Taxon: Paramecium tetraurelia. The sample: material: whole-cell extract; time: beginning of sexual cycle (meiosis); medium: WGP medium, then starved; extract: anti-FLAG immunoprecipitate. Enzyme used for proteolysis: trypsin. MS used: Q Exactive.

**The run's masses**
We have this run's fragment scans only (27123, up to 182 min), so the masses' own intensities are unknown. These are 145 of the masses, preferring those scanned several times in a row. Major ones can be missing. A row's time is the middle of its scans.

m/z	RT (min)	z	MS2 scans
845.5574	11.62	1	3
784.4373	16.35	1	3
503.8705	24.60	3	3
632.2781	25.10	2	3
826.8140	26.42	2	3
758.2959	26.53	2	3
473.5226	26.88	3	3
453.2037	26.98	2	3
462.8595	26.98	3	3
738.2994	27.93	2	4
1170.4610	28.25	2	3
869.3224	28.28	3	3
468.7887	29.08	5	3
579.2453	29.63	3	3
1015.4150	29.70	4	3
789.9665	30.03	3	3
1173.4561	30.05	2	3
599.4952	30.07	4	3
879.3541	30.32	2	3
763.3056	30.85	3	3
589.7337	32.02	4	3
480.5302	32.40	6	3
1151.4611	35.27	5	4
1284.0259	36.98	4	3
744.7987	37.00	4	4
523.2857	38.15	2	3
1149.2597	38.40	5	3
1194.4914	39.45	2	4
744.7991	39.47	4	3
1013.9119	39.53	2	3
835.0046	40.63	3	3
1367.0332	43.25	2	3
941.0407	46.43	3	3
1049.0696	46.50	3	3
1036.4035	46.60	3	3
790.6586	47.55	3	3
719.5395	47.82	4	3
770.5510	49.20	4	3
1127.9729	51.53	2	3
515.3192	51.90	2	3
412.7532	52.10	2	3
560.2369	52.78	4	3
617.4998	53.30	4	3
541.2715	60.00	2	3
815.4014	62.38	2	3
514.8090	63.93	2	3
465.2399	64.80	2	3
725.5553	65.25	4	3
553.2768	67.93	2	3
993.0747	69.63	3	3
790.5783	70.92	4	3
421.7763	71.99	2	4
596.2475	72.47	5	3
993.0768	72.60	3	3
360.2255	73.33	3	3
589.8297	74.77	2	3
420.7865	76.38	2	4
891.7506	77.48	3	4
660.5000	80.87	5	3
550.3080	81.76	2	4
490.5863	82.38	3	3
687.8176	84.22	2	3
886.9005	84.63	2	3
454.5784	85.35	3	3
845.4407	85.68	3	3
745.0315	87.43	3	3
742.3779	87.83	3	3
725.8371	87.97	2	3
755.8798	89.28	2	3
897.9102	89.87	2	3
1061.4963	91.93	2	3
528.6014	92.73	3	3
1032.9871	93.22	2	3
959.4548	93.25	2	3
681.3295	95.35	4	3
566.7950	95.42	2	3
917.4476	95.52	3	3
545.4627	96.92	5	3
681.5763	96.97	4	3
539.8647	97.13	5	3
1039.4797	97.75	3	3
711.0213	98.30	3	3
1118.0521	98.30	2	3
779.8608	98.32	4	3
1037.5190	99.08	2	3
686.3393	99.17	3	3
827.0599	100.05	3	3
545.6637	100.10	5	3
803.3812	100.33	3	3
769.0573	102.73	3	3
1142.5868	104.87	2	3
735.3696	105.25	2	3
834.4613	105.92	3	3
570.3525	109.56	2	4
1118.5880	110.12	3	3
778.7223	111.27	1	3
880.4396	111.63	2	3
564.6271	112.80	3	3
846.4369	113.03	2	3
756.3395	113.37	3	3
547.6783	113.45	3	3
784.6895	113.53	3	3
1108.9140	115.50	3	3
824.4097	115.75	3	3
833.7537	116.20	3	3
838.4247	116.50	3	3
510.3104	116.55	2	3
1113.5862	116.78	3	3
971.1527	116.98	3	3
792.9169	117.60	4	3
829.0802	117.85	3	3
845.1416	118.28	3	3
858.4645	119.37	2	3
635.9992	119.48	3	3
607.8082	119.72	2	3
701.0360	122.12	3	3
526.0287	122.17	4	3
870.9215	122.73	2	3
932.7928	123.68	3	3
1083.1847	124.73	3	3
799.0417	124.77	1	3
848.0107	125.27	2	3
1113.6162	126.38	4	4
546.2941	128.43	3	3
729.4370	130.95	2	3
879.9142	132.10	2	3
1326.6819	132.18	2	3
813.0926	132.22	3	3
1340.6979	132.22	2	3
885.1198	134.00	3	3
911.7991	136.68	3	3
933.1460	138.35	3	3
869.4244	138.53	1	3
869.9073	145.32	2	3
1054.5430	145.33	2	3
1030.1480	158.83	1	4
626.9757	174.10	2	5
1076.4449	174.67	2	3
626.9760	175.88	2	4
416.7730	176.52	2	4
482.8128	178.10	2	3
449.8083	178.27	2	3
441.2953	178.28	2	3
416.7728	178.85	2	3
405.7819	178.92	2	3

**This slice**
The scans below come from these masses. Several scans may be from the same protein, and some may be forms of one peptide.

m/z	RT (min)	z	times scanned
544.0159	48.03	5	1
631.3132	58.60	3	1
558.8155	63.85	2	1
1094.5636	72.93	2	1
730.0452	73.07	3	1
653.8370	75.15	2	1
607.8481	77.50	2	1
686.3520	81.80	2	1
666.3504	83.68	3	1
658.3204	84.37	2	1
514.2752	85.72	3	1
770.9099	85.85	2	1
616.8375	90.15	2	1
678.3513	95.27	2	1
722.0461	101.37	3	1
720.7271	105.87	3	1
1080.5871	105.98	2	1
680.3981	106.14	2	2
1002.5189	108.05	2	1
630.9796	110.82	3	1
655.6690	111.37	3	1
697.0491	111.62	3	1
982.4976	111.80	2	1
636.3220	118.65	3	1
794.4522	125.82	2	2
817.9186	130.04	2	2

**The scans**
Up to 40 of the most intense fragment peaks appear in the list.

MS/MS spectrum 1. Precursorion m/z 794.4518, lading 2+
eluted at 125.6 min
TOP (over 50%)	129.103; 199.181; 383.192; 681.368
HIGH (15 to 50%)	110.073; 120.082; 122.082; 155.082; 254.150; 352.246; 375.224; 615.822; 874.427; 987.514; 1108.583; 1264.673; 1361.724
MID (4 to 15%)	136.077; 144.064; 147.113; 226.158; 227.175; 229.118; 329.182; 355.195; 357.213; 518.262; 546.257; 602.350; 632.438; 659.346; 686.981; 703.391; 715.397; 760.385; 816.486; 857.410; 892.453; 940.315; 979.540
First choice: ILPGVEYLTNIKDL
Match confidence: 99%
Could also be: n/a
Peaks accounted for: {"immonium Y": 136.077, "a2": 199.181, "b2": 227.175, "y2-H2O": 229.118, "int PGV": 254.150, "int LTN": 329.182, "y3-H2O": 357.213, "y3": 375.224, "int PGVE": 383.192, "int PGVEY": 546.257, "y5": 602.350, "y12(2+)": 681.368, "y6": 703.391, "y7": 816.486, "y8": 979.540, "y9": 1108.583, "y11": 1264.673, "y12": 1361.724}

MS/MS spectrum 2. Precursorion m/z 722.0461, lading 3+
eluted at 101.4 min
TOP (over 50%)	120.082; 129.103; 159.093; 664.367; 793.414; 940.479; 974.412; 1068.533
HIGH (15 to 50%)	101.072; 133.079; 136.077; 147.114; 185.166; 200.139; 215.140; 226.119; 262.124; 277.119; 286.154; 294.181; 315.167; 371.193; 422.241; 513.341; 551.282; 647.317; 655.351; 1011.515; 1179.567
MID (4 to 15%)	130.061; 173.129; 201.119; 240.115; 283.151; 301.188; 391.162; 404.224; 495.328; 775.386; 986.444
First choice: AKTIVWNGPQGAFEIEQFK at M+1
Match confidence: 95%
Could also be: n/a
Peaks accounted for: {"immonium Q": 101.072, "immonium F": 120.082, "y1-H2O": 129.103, "y1": 147.114, "immonium W": 159.093, "b2": 200.139, "int TI": 215.140, "int PQ": 226.119, "int FE": 277.119, "int VW": 286.154, "y2": 294.181, "b3": 301.188, "int IEQ": 371.193, "y3": 422.241, "b5-H2O": 495.328, "b5": 513.341, "y4": 551.282, "y5": 664.367, "y6": 793.414, "y7": 940.479, "y8": 1011.515, "y9": 1068.533, "y10-NH3": 1179.567}

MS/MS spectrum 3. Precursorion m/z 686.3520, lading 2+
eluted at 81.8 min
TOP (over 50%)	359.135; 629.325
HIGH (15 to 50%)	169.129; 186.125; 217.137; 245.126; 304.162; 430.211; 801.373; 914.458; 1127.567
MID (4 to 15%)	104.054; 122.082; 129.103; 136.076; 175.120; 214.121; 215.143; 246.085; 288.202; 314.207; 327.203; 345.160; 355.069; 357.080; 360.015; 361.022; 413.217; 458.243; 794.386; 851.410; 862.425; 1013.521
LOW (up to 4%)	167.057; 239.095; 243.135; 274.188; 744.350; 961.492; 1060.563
First choice: IMNVIGDPIDER
Match confidence: 99%
Could also be: n/a
Peaks accounted for: {"immonium M": 104.054, "y1": 175.120, "a2": 217.137, "y2": 304.162, "int NVI": 327.203, "int MNV": 345.160, "b4": 458.243, "y5": 629.325, "y6": 744.350, "y7": 801.373, "y8": 914.458, "y9": 1013.521, "y10": 1127.567}

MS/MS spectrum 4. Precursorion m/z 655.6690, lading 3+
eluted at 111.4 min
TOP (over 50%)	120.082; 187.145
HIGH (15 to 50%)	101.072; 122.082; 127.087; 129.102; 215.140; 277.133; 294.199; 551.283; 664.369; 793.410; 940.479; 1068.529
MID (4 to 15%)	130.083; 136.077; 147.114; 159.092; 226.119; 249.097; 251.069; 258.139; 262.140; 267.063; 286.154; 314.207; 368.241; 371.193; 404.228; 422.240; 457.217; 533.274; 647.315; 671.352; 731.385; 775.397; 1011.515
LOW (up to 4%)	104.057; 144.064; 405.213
First choice: TIVWNGPQGAFEIEQFK at M+1
Match confidence: 99%
Could also be: n/a
Peaks accounted for: {"immonium Q": 101.072, "immonium F": 120.082, "y1-H2O": 129.102, "y1": 147.114, "immonium W": 159.092, "a2": 187.145, "b2": 215.140, "int PQ": 226.119, "int VW": 286.154, "b3": 314.207, "int IEQ": 371.193, "y3-H2O": 404.228, "y3-NH3": 405.213, "y3": 422.240, "int VWNG": 457.217, "y4-H2O": 533.274, "y4": 551.283, "y5": 664.369, "b6": 671.352, "y6-H2O": 775.397, "y6": 793.410, "y7": 940.479, "y8": 1011.515, "y9": 1068.529}

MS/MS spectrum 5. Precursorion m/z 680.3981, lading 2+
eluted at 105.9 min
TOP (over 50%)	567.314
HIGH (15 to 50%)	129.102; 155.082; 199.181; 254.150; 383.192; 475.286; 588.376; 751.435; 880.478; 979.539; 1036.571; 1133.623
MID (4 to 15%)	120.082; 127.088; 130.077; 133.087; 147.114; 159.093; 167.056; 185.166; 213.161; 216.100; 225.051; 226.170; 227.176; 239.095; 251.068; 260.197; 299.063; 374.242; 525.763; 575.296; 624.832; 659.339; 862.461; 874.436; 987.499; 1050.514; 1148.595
Against scan 1, the neutral mass is about 228.11 Da lighter. Shared peaks include scan 1's b2. Moved by the same mass: scan 1's y3 to 147.114 (y1 here), y5 to 374.242 (y3 here), y6 to 475.286 (y4 here), y7 to 588.376 (y5 here), y8 to 751.435 (y6 here).
First choice: ILPGVEYLTNIK
Match confidence: 99%
Could also be: n/a
Peaks accounted for: {"int PG-CO": 127.088, "y1-H2O": 129.102, "y1": 147.114, "int PG": 155.082, "a2": 199.181, "int TN": 216.100, "b2": 227.176, "int PGV": 254.150, "y2": 260.197, "y3": 374.242, "int PGVE": 383.192, "y4": 475.286, "y10(2+)": 567.314, "y5": 588.376, "int PGVEYL": 659.339, "y6": 751.435, "y7-H2O": 862.461, "y7": 880.478, "y8": 979.539, "y9": 1036.571, "y10": 1133.623}

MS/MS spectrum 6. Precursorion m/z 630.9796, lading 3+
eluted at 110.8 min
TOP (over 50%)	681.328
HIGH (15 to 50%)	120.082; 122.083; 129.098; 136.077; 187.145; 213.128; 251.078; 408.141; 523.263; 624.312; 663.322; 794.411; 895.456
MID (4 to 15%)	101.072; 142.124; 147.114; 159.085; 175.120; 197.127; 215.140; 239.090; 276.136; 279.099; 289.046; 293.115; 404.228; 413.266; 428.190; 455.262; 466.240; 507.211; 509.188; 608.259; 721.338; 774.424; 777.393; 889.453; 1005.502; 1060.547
First choice: LTDYEVFQTLGTGSFGR
Match confidence: 99%
Could also be: n/a
Peaks accounted for: {"immonium F": 120.082, "immonium Y": 136.077, "y1": 175.120, "a2": 187.145, "b2-H2O": 197.127, "b2": 215.140, "int FQ": 276.136, "int DY": 279.099, "int YE": 293.115, "int DYE": 408.141, "y4": 466.240, "int DYEV": 507.211, "int TDYE": 509.188, "y5": 523.263, "y6": 624.312, "y7-H2O": 663.322, "y7": 681.328, "b6": 721.338, "y8-NH3": 777.393, "y8": 794.411, "y9": 895.456, "y10-H2O": 1005.502}

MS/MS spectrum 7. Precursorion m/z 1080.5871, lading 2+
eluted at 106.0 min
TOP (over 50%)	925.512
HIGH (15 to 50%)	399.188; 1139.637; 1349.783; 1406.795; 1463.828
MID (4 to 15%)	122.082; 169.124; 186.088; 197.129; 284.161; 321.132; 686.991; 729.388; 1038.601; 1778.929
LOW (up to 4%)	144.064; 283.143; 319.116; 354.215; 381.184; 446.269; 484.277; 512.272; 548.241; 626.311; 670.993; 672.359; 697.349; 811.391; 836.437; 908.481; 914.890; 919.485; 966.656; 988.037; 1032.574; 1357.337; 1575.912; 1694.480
First choice: GQPVSDLGGPITIPVGPETLGR
Match confidence: 99%
Could also be: n/a
Peaks accounted for: {"b2": 186.088, "int PV": 197.129, "b3": 283.143, "int PVS": 284.161, "int PVSD": 399.188, "y4": 446.269, "int PVSDL": 512.272, "y6": 672.359, "b7": 697.349, "y7": 729.388, "b9": 811.391, "y9-NH3": 908.481, "y9": 925.512, "y20(2+)": 988.037, "y10": 1038.601, "y11": 1139.637, "y13": 1349.783, "y14": 1406.795, "y15": 1463.828}

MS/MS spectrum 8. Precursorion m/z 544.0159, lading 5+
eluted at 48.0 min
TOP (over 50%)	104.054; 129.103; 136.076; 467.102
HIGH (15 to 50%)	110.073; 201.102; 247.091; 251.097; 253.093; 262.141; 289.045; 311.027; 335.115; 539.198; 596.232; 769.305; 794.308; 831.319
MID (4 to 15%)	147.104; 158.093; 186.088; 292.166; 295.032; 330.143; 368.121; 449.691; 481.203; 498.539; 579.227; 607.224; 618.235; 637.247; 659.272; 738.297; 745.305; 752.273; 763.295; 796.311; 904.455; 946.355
First choice: no peptide assigned

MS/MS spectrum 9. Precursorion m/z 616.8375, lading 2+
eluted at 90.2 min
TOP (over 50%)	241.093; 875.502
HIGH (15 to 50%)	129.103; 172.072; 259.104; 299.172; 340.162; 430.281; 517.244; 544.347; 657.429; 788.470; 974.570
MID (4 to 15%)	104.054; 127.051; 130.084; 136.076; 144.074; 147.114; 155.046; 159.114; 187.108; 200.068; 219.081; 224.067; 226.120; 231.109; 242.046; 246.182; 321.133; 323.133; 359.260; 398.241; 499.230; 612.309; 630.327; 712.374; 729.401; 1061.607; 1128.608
First choice: NGSVSMLNALVK
Match confidence: 99%
Could also be: n/a
Peaks accounted for: {"immonium M": 104.054, "y1-H2O": 129.103, "y1-NH3": 130.084, "y1": 147.114, "b2-NH3": 155.046, "int SV-CO": 159.114, "b2": 172.072, "int SV": 187.108, "int SM": 219.081, "a3": 231.109, "b3-H2O": 241.093, "y2": 246.182, "b3": 259.104, "int LNA": 299.172, "b4-H2O": 340.162, "int NALV": 398.241, "y5": 544.347, "y6": 657.429, "y7": 788.470, "y8": 875.502, "y9": 974.570, "y10": 1061.607}

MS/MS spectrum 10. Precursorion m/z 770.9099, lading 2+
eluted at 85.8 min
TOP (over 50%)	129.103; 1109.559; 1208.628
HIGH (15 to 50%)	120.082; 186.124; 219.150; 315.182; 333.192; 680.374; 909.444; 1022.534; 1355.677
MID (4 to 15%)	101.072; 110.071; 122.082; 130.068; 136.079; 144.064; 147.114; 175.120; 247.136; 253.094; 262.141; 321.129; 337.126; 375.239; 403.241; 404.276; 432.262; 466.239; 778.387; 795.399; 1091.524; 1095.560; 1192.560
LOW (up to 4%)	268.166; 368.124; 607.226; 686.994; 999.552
First choice: GKFVSLNDTISGFR
Match confidence: 99%
Could also be: n/a
Peaks accounted for: {"immonium F": 120.082, "y1": 175.120, "b2": 186.124, "b3-H2O": 315.182, "b3": 333.192, "int KFV": 375.239, "b4": 432.262, "y4": 466.239, "y6": 680.374, "y7": 795.399, "y8": 909.444, "y9": 1022.534, "y10": 1109.559, "y11": 1208.628}

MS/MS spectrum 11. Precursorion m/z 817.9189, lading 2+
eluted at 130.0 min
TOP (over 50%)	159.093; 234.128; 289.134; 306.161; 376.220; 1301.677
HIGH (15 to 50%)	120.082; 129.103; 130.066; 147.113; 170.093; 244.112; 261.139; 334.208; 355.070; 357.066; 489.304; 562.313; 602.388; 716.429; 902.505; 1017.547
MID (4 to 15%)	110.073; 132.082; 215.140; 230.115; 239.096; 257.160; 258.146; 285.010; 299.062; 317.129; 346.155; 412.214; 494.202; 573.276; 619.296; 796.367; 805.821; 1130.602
First choice: WFGNLDWNLLTQK
Match confidence: 99%
Could also be: n/a
Peaks accounted for: {"immonium F": 120.082, "y1-H2O": 129.103, "y1": 147.113, "immonium W": 159.093, "int LT": 215.140, "int TQ": 230.115, "y2-H2O": 257.160, "y2-NH3": 258.146, "a2": 306.161, "y3": 376.220, "y4": 489.304, "y5": 602.388, "y6": 716.429, "y7": 902.505, "y8": 1017.547, "y9": 1130.602, "y11": 1301.677}

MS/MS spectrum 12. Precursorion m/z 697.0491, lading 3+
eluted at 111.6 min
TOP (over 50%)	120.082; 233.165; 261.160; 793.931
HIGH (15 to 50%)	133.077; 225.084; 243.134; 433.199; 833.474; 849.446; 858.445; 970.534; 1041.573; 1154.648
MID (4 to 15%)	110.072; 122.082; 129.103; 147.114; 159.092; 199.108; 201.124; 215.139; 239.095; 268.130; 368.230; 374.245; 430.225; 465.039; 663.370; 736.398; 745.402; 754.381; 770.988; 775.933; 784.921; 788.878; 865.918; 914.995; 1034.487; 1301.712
First choice: IFIEPTSFIAHGLTSNTLK
Match confidence: 99%
Could also be: n/a
Peaks accounted for: {"immonium H": 110.072, "immonium F": 120.082, "y1-H2O": 129.103, "y1": 147.114, "int PT": 199.108, "int LT": 215.139, "a2": 233.165, "int IE": 243.134, "b2": 261.160, "b3": 374.245, "y6": 663.370, "y14-H2O(2+)": 736.398, "y14(2+)": 745.402, "y15-H2O(2+)": 784.921, "y15(2+)": 793.931, "y8": 833.474, "y16-H2O(2+)": 849.446, "y16(2+)": 858.445, "y17(2+)": 914.995, "y9": 970.534, "y10": 1041.573, "y11": 1154.648, "y12": 1301.712}

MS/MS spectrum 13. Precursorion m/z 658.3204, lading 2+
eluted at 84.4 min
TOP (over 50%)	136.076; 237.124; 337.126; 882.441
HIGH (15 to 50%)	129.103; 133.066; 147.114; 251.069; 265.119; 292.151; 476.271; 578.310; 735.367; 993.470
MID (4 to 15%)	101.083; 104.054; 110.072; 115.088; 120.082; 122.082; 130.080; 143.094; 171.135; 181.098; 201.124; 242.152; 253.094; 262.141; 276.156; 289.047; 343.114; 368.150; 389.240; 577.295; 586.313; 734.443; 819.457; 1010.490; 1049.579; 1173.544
First choice: AAYQFMQSLEK
Match confidence: 99%
Could also be: n/a
Peaks accounted for: {"immonium M": 104.054, "a2": 115.088, "immonium F": 120.082, "y1-H2O": 129.103, "immonium Y": 136.076, "y1": 147.114, "y2": 276.156, "y3": 389.240, "y4": 476.271, "y5-H2O": 586.313, "y6": 735.367, "y7": 882.441, "y8-NH3": 993.470, "y8": 1010.490, "y9": 1173.544}

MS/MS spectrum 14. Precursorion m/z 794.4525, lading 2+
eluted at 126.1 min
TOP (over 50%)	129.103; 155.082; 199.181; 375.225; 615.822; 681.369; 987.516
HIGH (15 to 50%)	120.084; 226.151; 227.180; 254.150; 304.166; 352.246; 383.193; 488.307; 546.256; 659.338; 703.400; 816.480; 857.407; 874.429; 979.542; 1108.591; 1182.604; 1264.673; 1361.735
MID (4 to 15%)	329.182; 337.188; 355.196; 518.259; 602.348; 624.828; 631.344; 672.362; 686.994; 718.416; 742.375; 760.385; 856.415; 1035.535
Same precursor as scan 1. The peaks in common include scan 1's y5, y6, y7, y8, y9, y11, y12 and y12(2+).
First choice: ILPGVEYLTNIKDL
Match confidence: 99%
Could also be: n/a
Peaks accounted for: {"a2": 199.181, "int PGV": 254.150, "int LTN": 329.182, "y3": 375.225, "int PGVE": 383.193, "y4": 488.307, "int PGVEY": 546.256, "y5": 602.348, "int PGVEYL": 659.338, "y12-H2O(2+)": 672.362, "y12(2+)": 681.369, "y6": 703.400, "y7": 816.480, "y8": 979.542, "y9": 1108.591, "y11": 1264.673, "y12": 1361.735}
Likely co-fragmented peptide: VGFVFTDTPVFDLK/2 at m/z 792.92, with b3 304.166, y6 718.416, y9 1035.535, y10 1182.604

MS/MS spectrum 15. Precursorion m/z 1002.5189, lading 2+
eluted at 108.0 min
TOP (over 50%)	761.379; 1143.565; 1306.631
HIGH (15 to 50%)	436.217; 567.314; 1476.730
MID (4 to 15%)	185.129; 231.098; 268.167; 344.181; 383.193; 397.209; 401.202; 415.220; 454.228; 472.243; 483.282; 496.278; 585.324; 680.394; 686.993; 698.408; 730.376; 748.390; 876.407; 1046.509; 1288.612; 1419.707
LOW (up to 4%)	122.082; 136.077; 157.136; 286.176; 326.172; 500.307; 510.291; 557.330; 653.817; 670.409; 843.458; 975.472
First choice: ALTELGIYPAVDPLDSSSR
Match confidence: 99%
Could also be: n/a
Peaks accounted for: {"immonium Y": 136.077, "a2": 157.136, "b2": 185.129, "int TE": 231.098, "b3-H2O": 268.167, "b3": 286.176, "int DPL": 326.172, "int LTE": 344.181, "int PAVD": 383.193, "b4-H2O": 397.209, "int TELG": 401.202, "b4": 415.220, "y4": 436.217, "b5-H2O": 510.291, "a6": 557.330, "b6-H2O": 567.314, "b6": 585.324, "y12(2+)": 653.817, "a7": 670.409, "b7-H2O": 680.394, "b7": 698.408, "y7": 761.379, "b8-H2O": 843.458, "y8": 876.407, "y9": 975.472, "y10": 1046.509, "y11": 1143.565, "y12-H2O": 1288.612, "y12": 1306.631, "y13": 1419.707, "y14": 1476.730}

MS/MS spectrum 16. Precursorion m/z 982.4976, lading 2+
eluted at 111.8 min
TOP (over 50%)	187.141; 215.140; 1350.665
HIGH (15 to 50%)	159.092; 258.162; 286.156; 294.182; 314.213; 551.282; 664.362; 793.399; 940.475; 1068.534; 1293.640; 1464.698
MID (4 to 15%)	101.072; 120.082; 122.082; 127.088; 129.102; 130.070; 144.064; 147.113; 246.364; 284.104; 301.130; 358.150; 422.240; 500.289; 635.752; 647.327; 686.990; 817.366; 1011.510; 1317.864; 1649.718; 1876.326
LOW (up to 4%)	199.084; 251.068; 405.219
First choice: TIVWNGPQGAFEIEQFK
Match confidence: 99%
Could also be: n/a
Peaks accounted for: {"immonium Q": 101.072, "immonium F": 120.082, "y1-H2O": 129.102, "y1": 147.113, "immonium W": 159.092, "a2": 187.141, "b2": 215.140, "int VW-CO": 258.162, "int VW": 286.156, "y2": 294.182, "int WN": 301.130, "b3": 314.213, "int WNG": 358.150, "y3-NH3": 405.219, "y3": 422.240, "b4": 500.289, "y4": 551.282, "y11(2+)": 647.327, "y5": 664.362, "y6": 793.399, "y7": 940.475, "y8": 1011.510, "y9": 1068.534, "y11": 1293.640, "y12": 1350.665, "y13": 1464.698}

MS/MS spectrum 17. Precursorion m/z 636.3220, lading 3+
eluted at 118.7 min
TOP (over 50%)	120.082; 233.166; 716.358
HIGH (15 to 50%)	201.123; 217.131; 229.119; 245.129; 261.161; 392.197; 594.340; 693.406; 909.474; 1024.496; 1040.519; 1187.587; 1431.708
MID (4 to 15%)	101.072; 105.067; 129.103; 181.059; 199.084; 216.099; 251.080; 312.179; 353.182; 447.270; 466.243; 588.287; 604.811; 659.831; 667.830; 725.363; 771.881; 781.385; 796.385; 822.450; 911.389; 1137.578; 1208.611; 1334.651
First choice: FLSQPFFMSEVFSGRK
Match confidence: 99%
Could also be: n/a
Peaks accounted for: {"immonium Q": 101.072, "immonium F": 120.082, "y1-H2O": 129.103, "int LS": 201.123, "int SQ": 216.099, "int EV": 229.119, "a2": 233.166, "int PF": 245.129, "b2": 261.161, "int PFF": 392.197, "y4": 447.270, "y5": 594.340, "y11(2+)": 667.830, "y6": 693.406, "y12(2+)": 716.358, "y13-NH3(2+)": 771.881, "y7": 822.450, "y8": 909.474, "y9": 1040.519, "y10": 1187.587, "y11": 1334.651, "y12": 1431.708}

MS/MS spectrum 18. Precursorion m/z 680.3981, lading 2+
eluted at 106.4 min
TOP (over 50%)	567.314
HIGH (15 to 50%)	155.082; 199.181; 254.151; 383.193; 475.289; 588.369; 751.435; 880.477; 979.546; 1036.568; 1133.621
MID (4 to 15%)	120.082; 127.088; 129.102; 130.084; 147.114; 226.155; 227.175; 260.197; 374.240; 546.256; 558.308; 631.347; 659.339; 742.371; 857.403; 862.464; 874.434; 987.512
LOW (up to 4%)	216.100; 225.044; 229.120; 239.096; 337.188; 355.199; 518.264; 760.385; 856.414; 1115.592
The same precursor as scan 5. Shared peaks include that scan's y4, y5, y6, y7, y8, y9, y10 and y10(2+).
First choice: ILPGVEYLTNIK
Match confidence: 99%
Could also be: n/a
Peaks accounted for: {"int PG-CO": 127.088, "y1-H2O": 129.102, "y1-NH3": 130.084, "y1": 147.114, "int PG": 155.082, "a2": 199.181, "int TN": 216.100, "b2": 227.175, "int VE": 229.120, "int PGV": 254.151, "y2": 260.197, "y3": 374.240, "int PGVE": 383.193, "y4": 475.289, "int PGVEY": 546.256, "y10-H2O(2+)": 558.308, "y10(2+)": 567.314, "y5": 588.369, "int PGVEYL": 659.339, "y6": 751.435, "y7-H2O": 862.464, "y7": 880.477, "y8": 979.546, "y9": 1036.568, "y10": 1133.621}

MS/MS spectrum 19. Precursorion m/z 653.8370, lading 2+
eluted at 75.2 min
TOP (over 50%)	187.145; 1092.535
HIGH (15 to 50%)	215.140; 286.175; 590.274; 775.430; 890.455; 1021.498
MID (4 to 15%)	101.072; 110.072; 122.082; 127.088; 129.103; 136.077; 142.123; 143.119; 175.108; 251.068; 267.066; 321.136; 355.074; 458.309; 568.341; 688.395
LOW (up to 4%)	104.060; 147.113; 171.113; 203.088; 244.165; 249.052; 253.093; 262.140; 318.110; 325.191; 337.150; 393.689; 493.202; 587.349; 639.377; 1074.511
First choice: TIAMDSTEGLIR
Match confidence: 99%
Could also be: n/a
Peaks accounted for: {"int GL-CO": 143.119, "int GL": 171.113, "a2": 187.145, "b2": 215.140, "b3": 286.175, "int AMD": 318.110, "y4": 458.309, "y5": 587.349, "y6": 688.395, "y7": 775.430, "y8": 890.455, "y9": 1021.498, "y10-H2O": 1074.511, "y10": 1092.535}

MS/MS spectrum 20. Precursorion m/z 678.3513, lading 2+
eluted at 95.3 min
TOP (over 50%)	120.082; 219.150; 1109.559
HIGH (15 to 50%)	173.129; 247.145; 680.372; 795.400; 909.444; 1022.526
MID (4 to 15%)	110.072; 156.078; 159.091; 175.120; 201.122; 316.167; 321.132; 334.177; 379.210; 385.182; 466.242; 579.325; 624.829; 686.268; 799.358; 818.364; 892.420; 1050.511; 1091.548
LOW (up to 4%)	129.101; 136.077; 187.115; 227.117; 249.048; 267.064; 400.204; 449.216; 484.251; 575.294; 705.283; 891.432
Compared with scan 10, this peptide measures about 185.12 Da lighter. The peaks in common include that scan's y1, y4, y6, y7, y8, y9 and y10. Moved by the same mass: that scan's b4 to 247.145 (b2 here).
First choice: FVSLNDTISGFR
Match confidence: 99%
Could also be: n/a
Peaks accounted for: {"immonium F": 120.082, "int SL-CO": 173.129, "y1": 175.120, "int SL": 201.122, "a2": 219.150, "b2": 247.145, "b3-H2O": 316.167, "b3": 334.177, "y3": 379.210, "y4-NH3": 449.216, "y4": 466.242, "y5": 579.325, "y6": 680.372, "y7": 795.400, "y8-H2O": 891.432, "y8-NH3": 892.420, "y8": 909.444, "y9": 1022.526, "y10-H2O": 1091.548, "y10": 1109.559}

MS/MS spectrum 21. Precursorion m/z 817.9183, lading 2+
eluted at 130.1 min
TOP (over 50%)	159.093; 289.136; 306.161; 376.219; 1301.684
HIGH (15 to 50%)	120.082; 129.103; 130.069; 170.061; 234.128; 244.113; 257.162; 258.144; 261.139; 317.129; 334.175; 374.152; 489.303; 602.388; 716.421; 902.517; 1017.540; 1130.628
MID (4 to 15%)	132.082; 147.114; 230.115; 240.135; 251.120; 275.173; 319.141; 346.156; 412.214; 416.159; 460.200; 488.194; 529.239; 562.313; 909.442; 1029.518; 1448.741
Same precursor as scan 11 and at about the same time. The peaks in common include that scan's y1, y3, y4, y5, y6, y7, y8 and y11.
First choice: WFGNLDWNLLTQK
Match confidence: 99%
Could also be: n/a
Peaks accounted for: {"immonium F": 120.082, "y1-H2O": 129.103, "y1": 147.114, "immonium W": 159.093, "int TQ": 230.115, "y2-H2O": 257.162, "y2-NH3": 258.144, "y2": 275.173, "a2": 306.161, "int FGN": 319.141, "y3": 376.219, "int DWN": 416.159, "b4-NH3": 488.194, "y4": 489.303, "int NLDW": 529.239, "y5": 602.388, "y6": 716.421, "y7": 902.517, "y8": 1017.540, "y9": 1130.628, "y11": 1301.684, "y12": 1448.741}

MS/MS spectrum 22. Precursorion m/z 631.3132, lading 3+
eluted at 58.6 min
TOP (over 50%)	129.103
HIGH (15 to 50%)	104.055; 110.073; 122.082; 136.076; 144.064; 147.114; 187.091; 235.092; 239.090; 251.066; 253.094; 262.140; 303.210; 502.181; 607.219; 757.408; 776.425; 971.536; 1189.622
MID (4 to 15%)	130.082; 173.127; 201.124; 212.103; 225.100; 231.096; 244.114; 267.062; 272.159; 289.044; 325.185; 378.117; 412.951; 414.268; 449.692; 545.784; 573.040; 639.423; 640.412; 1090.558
First choice: MMDPNIVGEKHYTVTR at M+1
Match confidence: 60%
Could also be: n/a
Peaks accounted for: {"immonium M": 104.055, "immonium H": 110.073, "immonium Y": 136.076, "a2": 235.092, "int PNI": 325.185, "b3": 378.117, "y9(2+)": 545.784, "y13(2+)": 757.408, "y9": 1090.558, "y10": 1189.622}

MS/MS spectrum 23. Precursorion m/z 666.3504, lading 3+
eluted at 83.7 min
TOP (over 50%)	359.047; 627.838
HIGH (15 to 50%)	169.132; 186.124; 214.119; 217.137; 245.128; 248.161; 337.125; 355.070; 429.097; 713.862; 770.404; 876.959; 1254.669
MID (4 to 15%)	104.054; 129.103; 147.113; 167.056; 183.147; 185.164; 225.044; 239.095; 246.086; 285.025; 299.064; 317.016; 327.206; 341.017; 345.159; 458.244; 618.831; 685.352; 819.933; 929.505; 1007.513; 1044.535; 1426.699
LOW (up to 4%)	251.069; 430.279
Relative to scan 3, the neutral mass is about 625.34 Da heavier. The peaks in common include scan 3's b4. Shifted by that mass: scan 3's y2 to 929.505 (y8 here), y5 to 1254.669 (y11 here).
First choice: IMNVIGDPIDERGPIETK
Match confidence: 99%
Could also be: n/a
Peaks accounted for: {"immonium M": 104.054, "y1-H2O": 129.103, "y1": 147.113, "int NV-CO": 186.124, "int NV": 214.119, "a2": 217.137, "b2": 245.128, "y2": 248.161, "int MNV": 345.159, "b4": 458.244, "y11-H2O(2+)": 618.831, "y11(2+)": 627.838, "y12(2+)": 685.352, "y13(2+)": 713.862, "y14(2+)": 770.404, "y15(2+)": 819.933, "y16(2+)": 876.959, "y8": 929.505, "y9": 1044.535, "y11": 1254.669}

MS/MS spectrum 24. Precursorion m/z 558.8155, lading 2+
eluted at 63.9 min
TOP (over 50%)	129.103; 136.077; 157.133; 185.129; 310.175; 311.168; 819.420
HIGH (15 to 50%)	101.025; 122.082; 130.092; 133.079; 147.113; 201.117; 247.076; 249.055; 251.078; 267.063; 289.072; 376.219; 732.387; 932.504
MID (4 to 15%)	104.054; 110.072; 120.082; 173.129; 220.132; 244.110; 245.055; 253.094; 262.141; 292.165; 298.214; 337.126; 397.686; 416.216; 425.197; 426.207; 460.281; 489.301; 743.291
First choice: AILSGDALSAAK
Match confidence: 99%
Could also be: n/a
Peaks accounted for: {"y1-H2O": 129.103, "y1": 147.113, "a2": 157.133, "b2": 185.129, "b3": 298.214, "y4": 376.219, "y5": 489.301, "y8": 732.387, "y9": 819.420, "y10": 932.504}

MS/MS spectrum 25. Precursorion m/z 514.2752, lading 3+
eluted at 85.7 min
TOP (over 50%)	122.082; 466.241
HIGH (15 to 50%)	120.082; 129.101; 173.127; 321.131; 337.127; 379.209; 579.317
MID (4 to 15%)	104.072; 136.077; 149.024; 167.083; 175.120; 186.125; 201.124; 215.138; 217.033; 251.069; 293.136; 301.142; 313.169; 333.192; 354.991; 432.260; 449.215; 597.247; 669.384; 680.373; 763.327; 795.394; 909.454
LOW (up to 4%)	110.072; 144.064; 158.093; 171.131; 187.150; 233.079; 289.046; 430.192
Same neutral mass as scan 10, in a different charge state and at about the same time. Recurring here: that scan's b2, b3, b4, y1, y4, y6, y7 and y8.
First choice: GKFVSLNDTISGFR
Match confidence: 99%
Could also be: n/a
Peaks accounted for: {"immonium F": 120.082, "y1-NH3": 158.093, "int SL-CO": 173.127, "y1": 175.120, "b2": 186.125, "int SL": 201.124, "int TI": 215.138, "b3": 333.192, "y3": 379.209, "int SLND": 430.192, "b4": 432.260, "y4-NH3": 449.215, "y4": 466.241, "y5": 579.317, "y6": 680.373, "y7": 795.394, "y8": 909.454}

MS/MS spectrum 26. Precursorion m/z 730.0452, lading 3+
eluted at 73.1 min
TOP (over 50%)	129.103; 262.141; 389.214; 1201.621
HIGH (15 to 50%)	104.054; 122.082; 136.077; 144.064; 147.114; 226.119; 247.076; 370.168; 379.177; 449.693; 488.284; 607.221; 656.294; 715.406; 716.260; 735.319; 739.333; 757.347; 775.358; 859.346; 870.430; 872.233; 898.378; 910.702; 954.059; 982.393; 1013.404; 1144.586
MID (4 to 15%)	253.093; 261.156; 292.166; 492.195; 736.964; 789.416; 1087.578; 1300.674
First choice: QTQSGATTIVGGGDTVNLVGANK
Match confidence: 90%
Could also be: n/a
Peaks accounted for: {"y1-H2O": 129.103, "y1": 147.114, "y2": 261.156, "y4": 389.214, "y5": 488.284, "b7-H2O": 656.294, "y7": 715.406, "b8-H2O": 757.347, "b8": 775.358, "b9-H2O": 870.430, "y11": 1087.578, "y12": 1144.586, "y13": 1201.621, "y14": 1300.674}

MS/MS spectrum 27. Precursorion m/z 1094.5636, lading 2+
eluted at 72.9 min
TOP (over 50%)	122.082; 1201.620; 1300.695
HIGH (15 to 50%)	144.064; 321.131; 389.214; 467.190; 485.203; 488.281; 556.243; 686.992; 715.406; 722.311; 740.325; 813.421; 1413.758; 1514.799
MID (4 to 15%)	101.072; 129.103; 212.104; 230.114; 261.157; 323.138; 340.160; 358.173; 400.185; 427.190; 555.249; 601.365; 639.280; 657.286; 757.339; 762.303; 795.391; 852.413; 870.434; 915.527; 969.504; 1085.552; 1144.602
The same neutral mass as scan 26, at another charge and at about the same time. Recurring here: that scan's y2, y4, y5, y7, y12, y13 and y14.
First choice: QTQSGATTIVGGGDTVNLVGANK
Match confidence: 99%
Could also be: n/a
Peaks accounted for: {"a1": 101.072, "y1-H2O": 129.103, "b2-H2O": 212.104, "b2": 230.114, "y2": 261.157, "b3-H2O": 340.160, "b3": 358.173, "y4": 389.214, "b4-H2O": 427.190, "b5-NH3": 485.203, "y5": 488.281, "b6-H2O": 555.249, "b6-NH3": 556.243, "y6": 601.365, "b7-NH3": 657.286, "y7": 715.406, "b8-H2O": 757.339, "b9-H2O": 870.434, "y9": 915.527, "b10-H2O": 969.504, "precursor-H2O(2+)": 1085.552, "y12": 1144.602, "y13": 1201.620, "y14": 1300.695, "y15": 1413.758, "y16": 1514.799}

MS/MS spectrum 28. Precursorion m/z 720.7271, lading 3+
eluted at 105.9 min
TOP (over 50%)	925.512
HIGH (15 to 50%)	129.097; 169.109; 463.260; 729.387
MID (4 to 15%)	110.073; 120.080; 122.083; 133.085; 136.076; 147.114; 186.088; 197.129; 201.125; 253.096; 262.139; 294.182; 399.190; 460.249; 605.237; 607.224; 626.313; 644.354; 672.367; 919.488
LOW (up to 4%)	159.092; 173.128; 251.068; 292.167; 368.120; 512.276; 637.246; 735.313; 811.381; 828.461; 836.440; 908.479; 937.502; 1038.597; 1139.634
Same neutral mass as scan 7, at another charge and at about the same time. Shared peaks include that scan's b2, b9, y6, y7, y9, y10 and y11.
First choice: GQPVSDLGGPITIPVGPETLGR
Match confidence: 90%
Could also be: n/a
Peaks accounted for: {"b2": 186.088, "int PV": 197.129, "int PVSD": 399.190, "y9(2+)": 463.260, "int PVSDL": 512.276, "y6": 672.367, "y7": 729.387, "b9": 811.381, "y8": 828.461, "y9-NH3": 908.479, "y9": 925.512, "y10": 1038.597, "y11": 1139.634}

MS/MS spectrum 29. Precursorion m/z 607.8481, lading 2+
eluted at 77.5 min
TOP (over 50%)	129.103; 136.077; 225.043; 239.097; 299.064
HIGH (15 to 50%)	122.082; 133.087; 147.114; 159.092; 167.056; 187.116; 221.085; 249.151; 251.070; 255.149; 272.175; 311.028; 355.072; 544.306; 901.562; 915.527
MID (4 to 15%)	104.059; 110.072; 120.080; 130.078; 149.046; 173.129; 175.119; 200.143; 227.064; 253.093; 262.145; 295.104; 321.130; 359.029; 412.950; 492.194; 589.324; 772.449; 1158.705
First choice: WIASQLQQIK
Match confidence: 50%
Could also be: n/a
Peaks accounted for: {"y1-H2O": 129.103, "y1": 147.114, "immonium W": 159.092, "a2": 272.175, "y8": 915.527}

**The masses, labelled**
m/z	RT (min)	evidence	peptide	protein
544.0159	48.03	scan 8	not assigned	-
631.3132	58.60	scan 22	MMDPNIVGEKHYTVTR at M+1 (uncertain)	ATP synthase subunit beta (A0EHR9), if the peptide is right
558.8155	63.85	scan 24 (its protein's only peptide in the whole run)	AILSGDALSAAK	Clathrin heavy chain (A0CY10) (rests on one peptide)
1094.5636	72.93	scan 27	QTQSGATTIVGGGDTVNLVGANK	Phosphoglycerate kinase (A0E4B1)
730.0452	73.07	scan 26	QTQSGATTIVGGGDTVNLVGANK	Phosphoglycerate kinase (A0E4B1)
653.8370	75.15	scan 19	TIAMDSTEGLIR	ATP synthase subunit beta (A0EHR9)
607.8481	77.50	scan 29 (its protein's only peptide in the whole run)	WIASQLQQIK (uncertain)	Calpain catalytic domain-containing protein (A0D938), if the peptide is right (rests on one peptide)
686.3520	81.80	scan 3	IMNVIGDPIDER	ATP synthase subunit beta (A0EHR9)
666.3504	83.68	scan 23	IMNVIGDPIDERGPIETK	ATP synthase subunit beta (A0EHR9)
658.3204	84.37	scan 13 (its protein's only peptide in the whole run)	AAYQFMQSLEK	Eukaryotic translation initiation factor 3 subunit L (A0C6C9) (rests on one peptide)
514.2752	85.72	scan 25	GKFVSLNDTISGFR	ATP synthase subunit beta (A0EHR9)
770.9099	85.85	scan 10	GKFVSLNDTISGFR	ATP synthase subunit beta (A0EHR9)
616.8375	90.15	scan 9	NGSVSMLNALVK	Phosphoglycerate kinase (A0E4B1)
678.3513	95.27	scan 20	FVSLNDTISGFR	ATP synthase subunit beta (A0EHR9)
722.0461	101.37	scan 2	AKTIVWNGPQGAFEIEQFK at M+1	Phosphoglycerate kinase (A0E4B1)
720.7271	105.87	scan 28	GQPVSDLGGPITIPVGPETLGR	ATP synthase subunit beta (A0EHR9)
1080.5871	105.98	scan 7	GQPVSDLGGPITIPVGPETLGR	ATP synthase subunit beta (A0EHR9)
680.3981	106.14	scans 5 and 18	ILPGVEYLTNIK	Phosphoglycerate kinase (A0E4B1)
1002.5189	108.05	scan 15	ALTELGIYPAVDPLDSSSR	ATP synthase subunit beta (A0EHR9)
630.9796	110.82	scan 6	LTDYEVFQTLGTGSFGR	PKAc2-1
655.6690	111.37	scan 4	TIVWNGPQGAFEIEQFK at M+1	Phosphoglycerate kinase (A0E4B1)
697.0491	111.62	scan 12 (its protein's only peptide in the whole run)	IFIEPTSFIAHGLTSNTLK	AMP-dependent synthetase/ligase domain-containing protein (A0BPS9) (rests on one peptide)
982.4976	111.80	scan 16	TIVWNGPQGAFEIEQFK	Phosphoglycerate kinase (A0E4B1)
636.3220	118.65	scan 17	FLSQPFFMSEVFSGRK	ATP synthase subunit beta (A0EHR9)
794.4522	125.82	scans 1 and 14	ILPGVEYLTNIKDL	Phosphoglycerate kinase (A0E4B1)
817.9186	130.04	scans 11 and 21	WFGNLDWNLLTQK	PKAc2-1

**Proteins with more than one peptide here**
- Scans 1, 2, 4, 5, 9, 14, 16, 18, 26 and 27: 6 peptides of Phosphoglycerate kinase (GSPATT00023302001, A0E4B1). These scans cover residues 322-375 and 398-411 of its 411 residues.
- Scans 3, 7, 10, 15, 17, 19, 20, 23, 25 and 28: 8 peptides of ATP synthase subunit beta (GSPATT00027186001, A0EHR9). These scans cover residues 88-139, 358-376 and 433-462 of its 499 residues. Scan 22 may belong here too.
- Scans 6, 11 and 21: 2 peptides of Chromosome undetermined scaffold_78, whole genome shotgun sequence (PKAc2-1, Q3SDY0). These scans cover residues 13-29 and 269-281 of its 323 residues.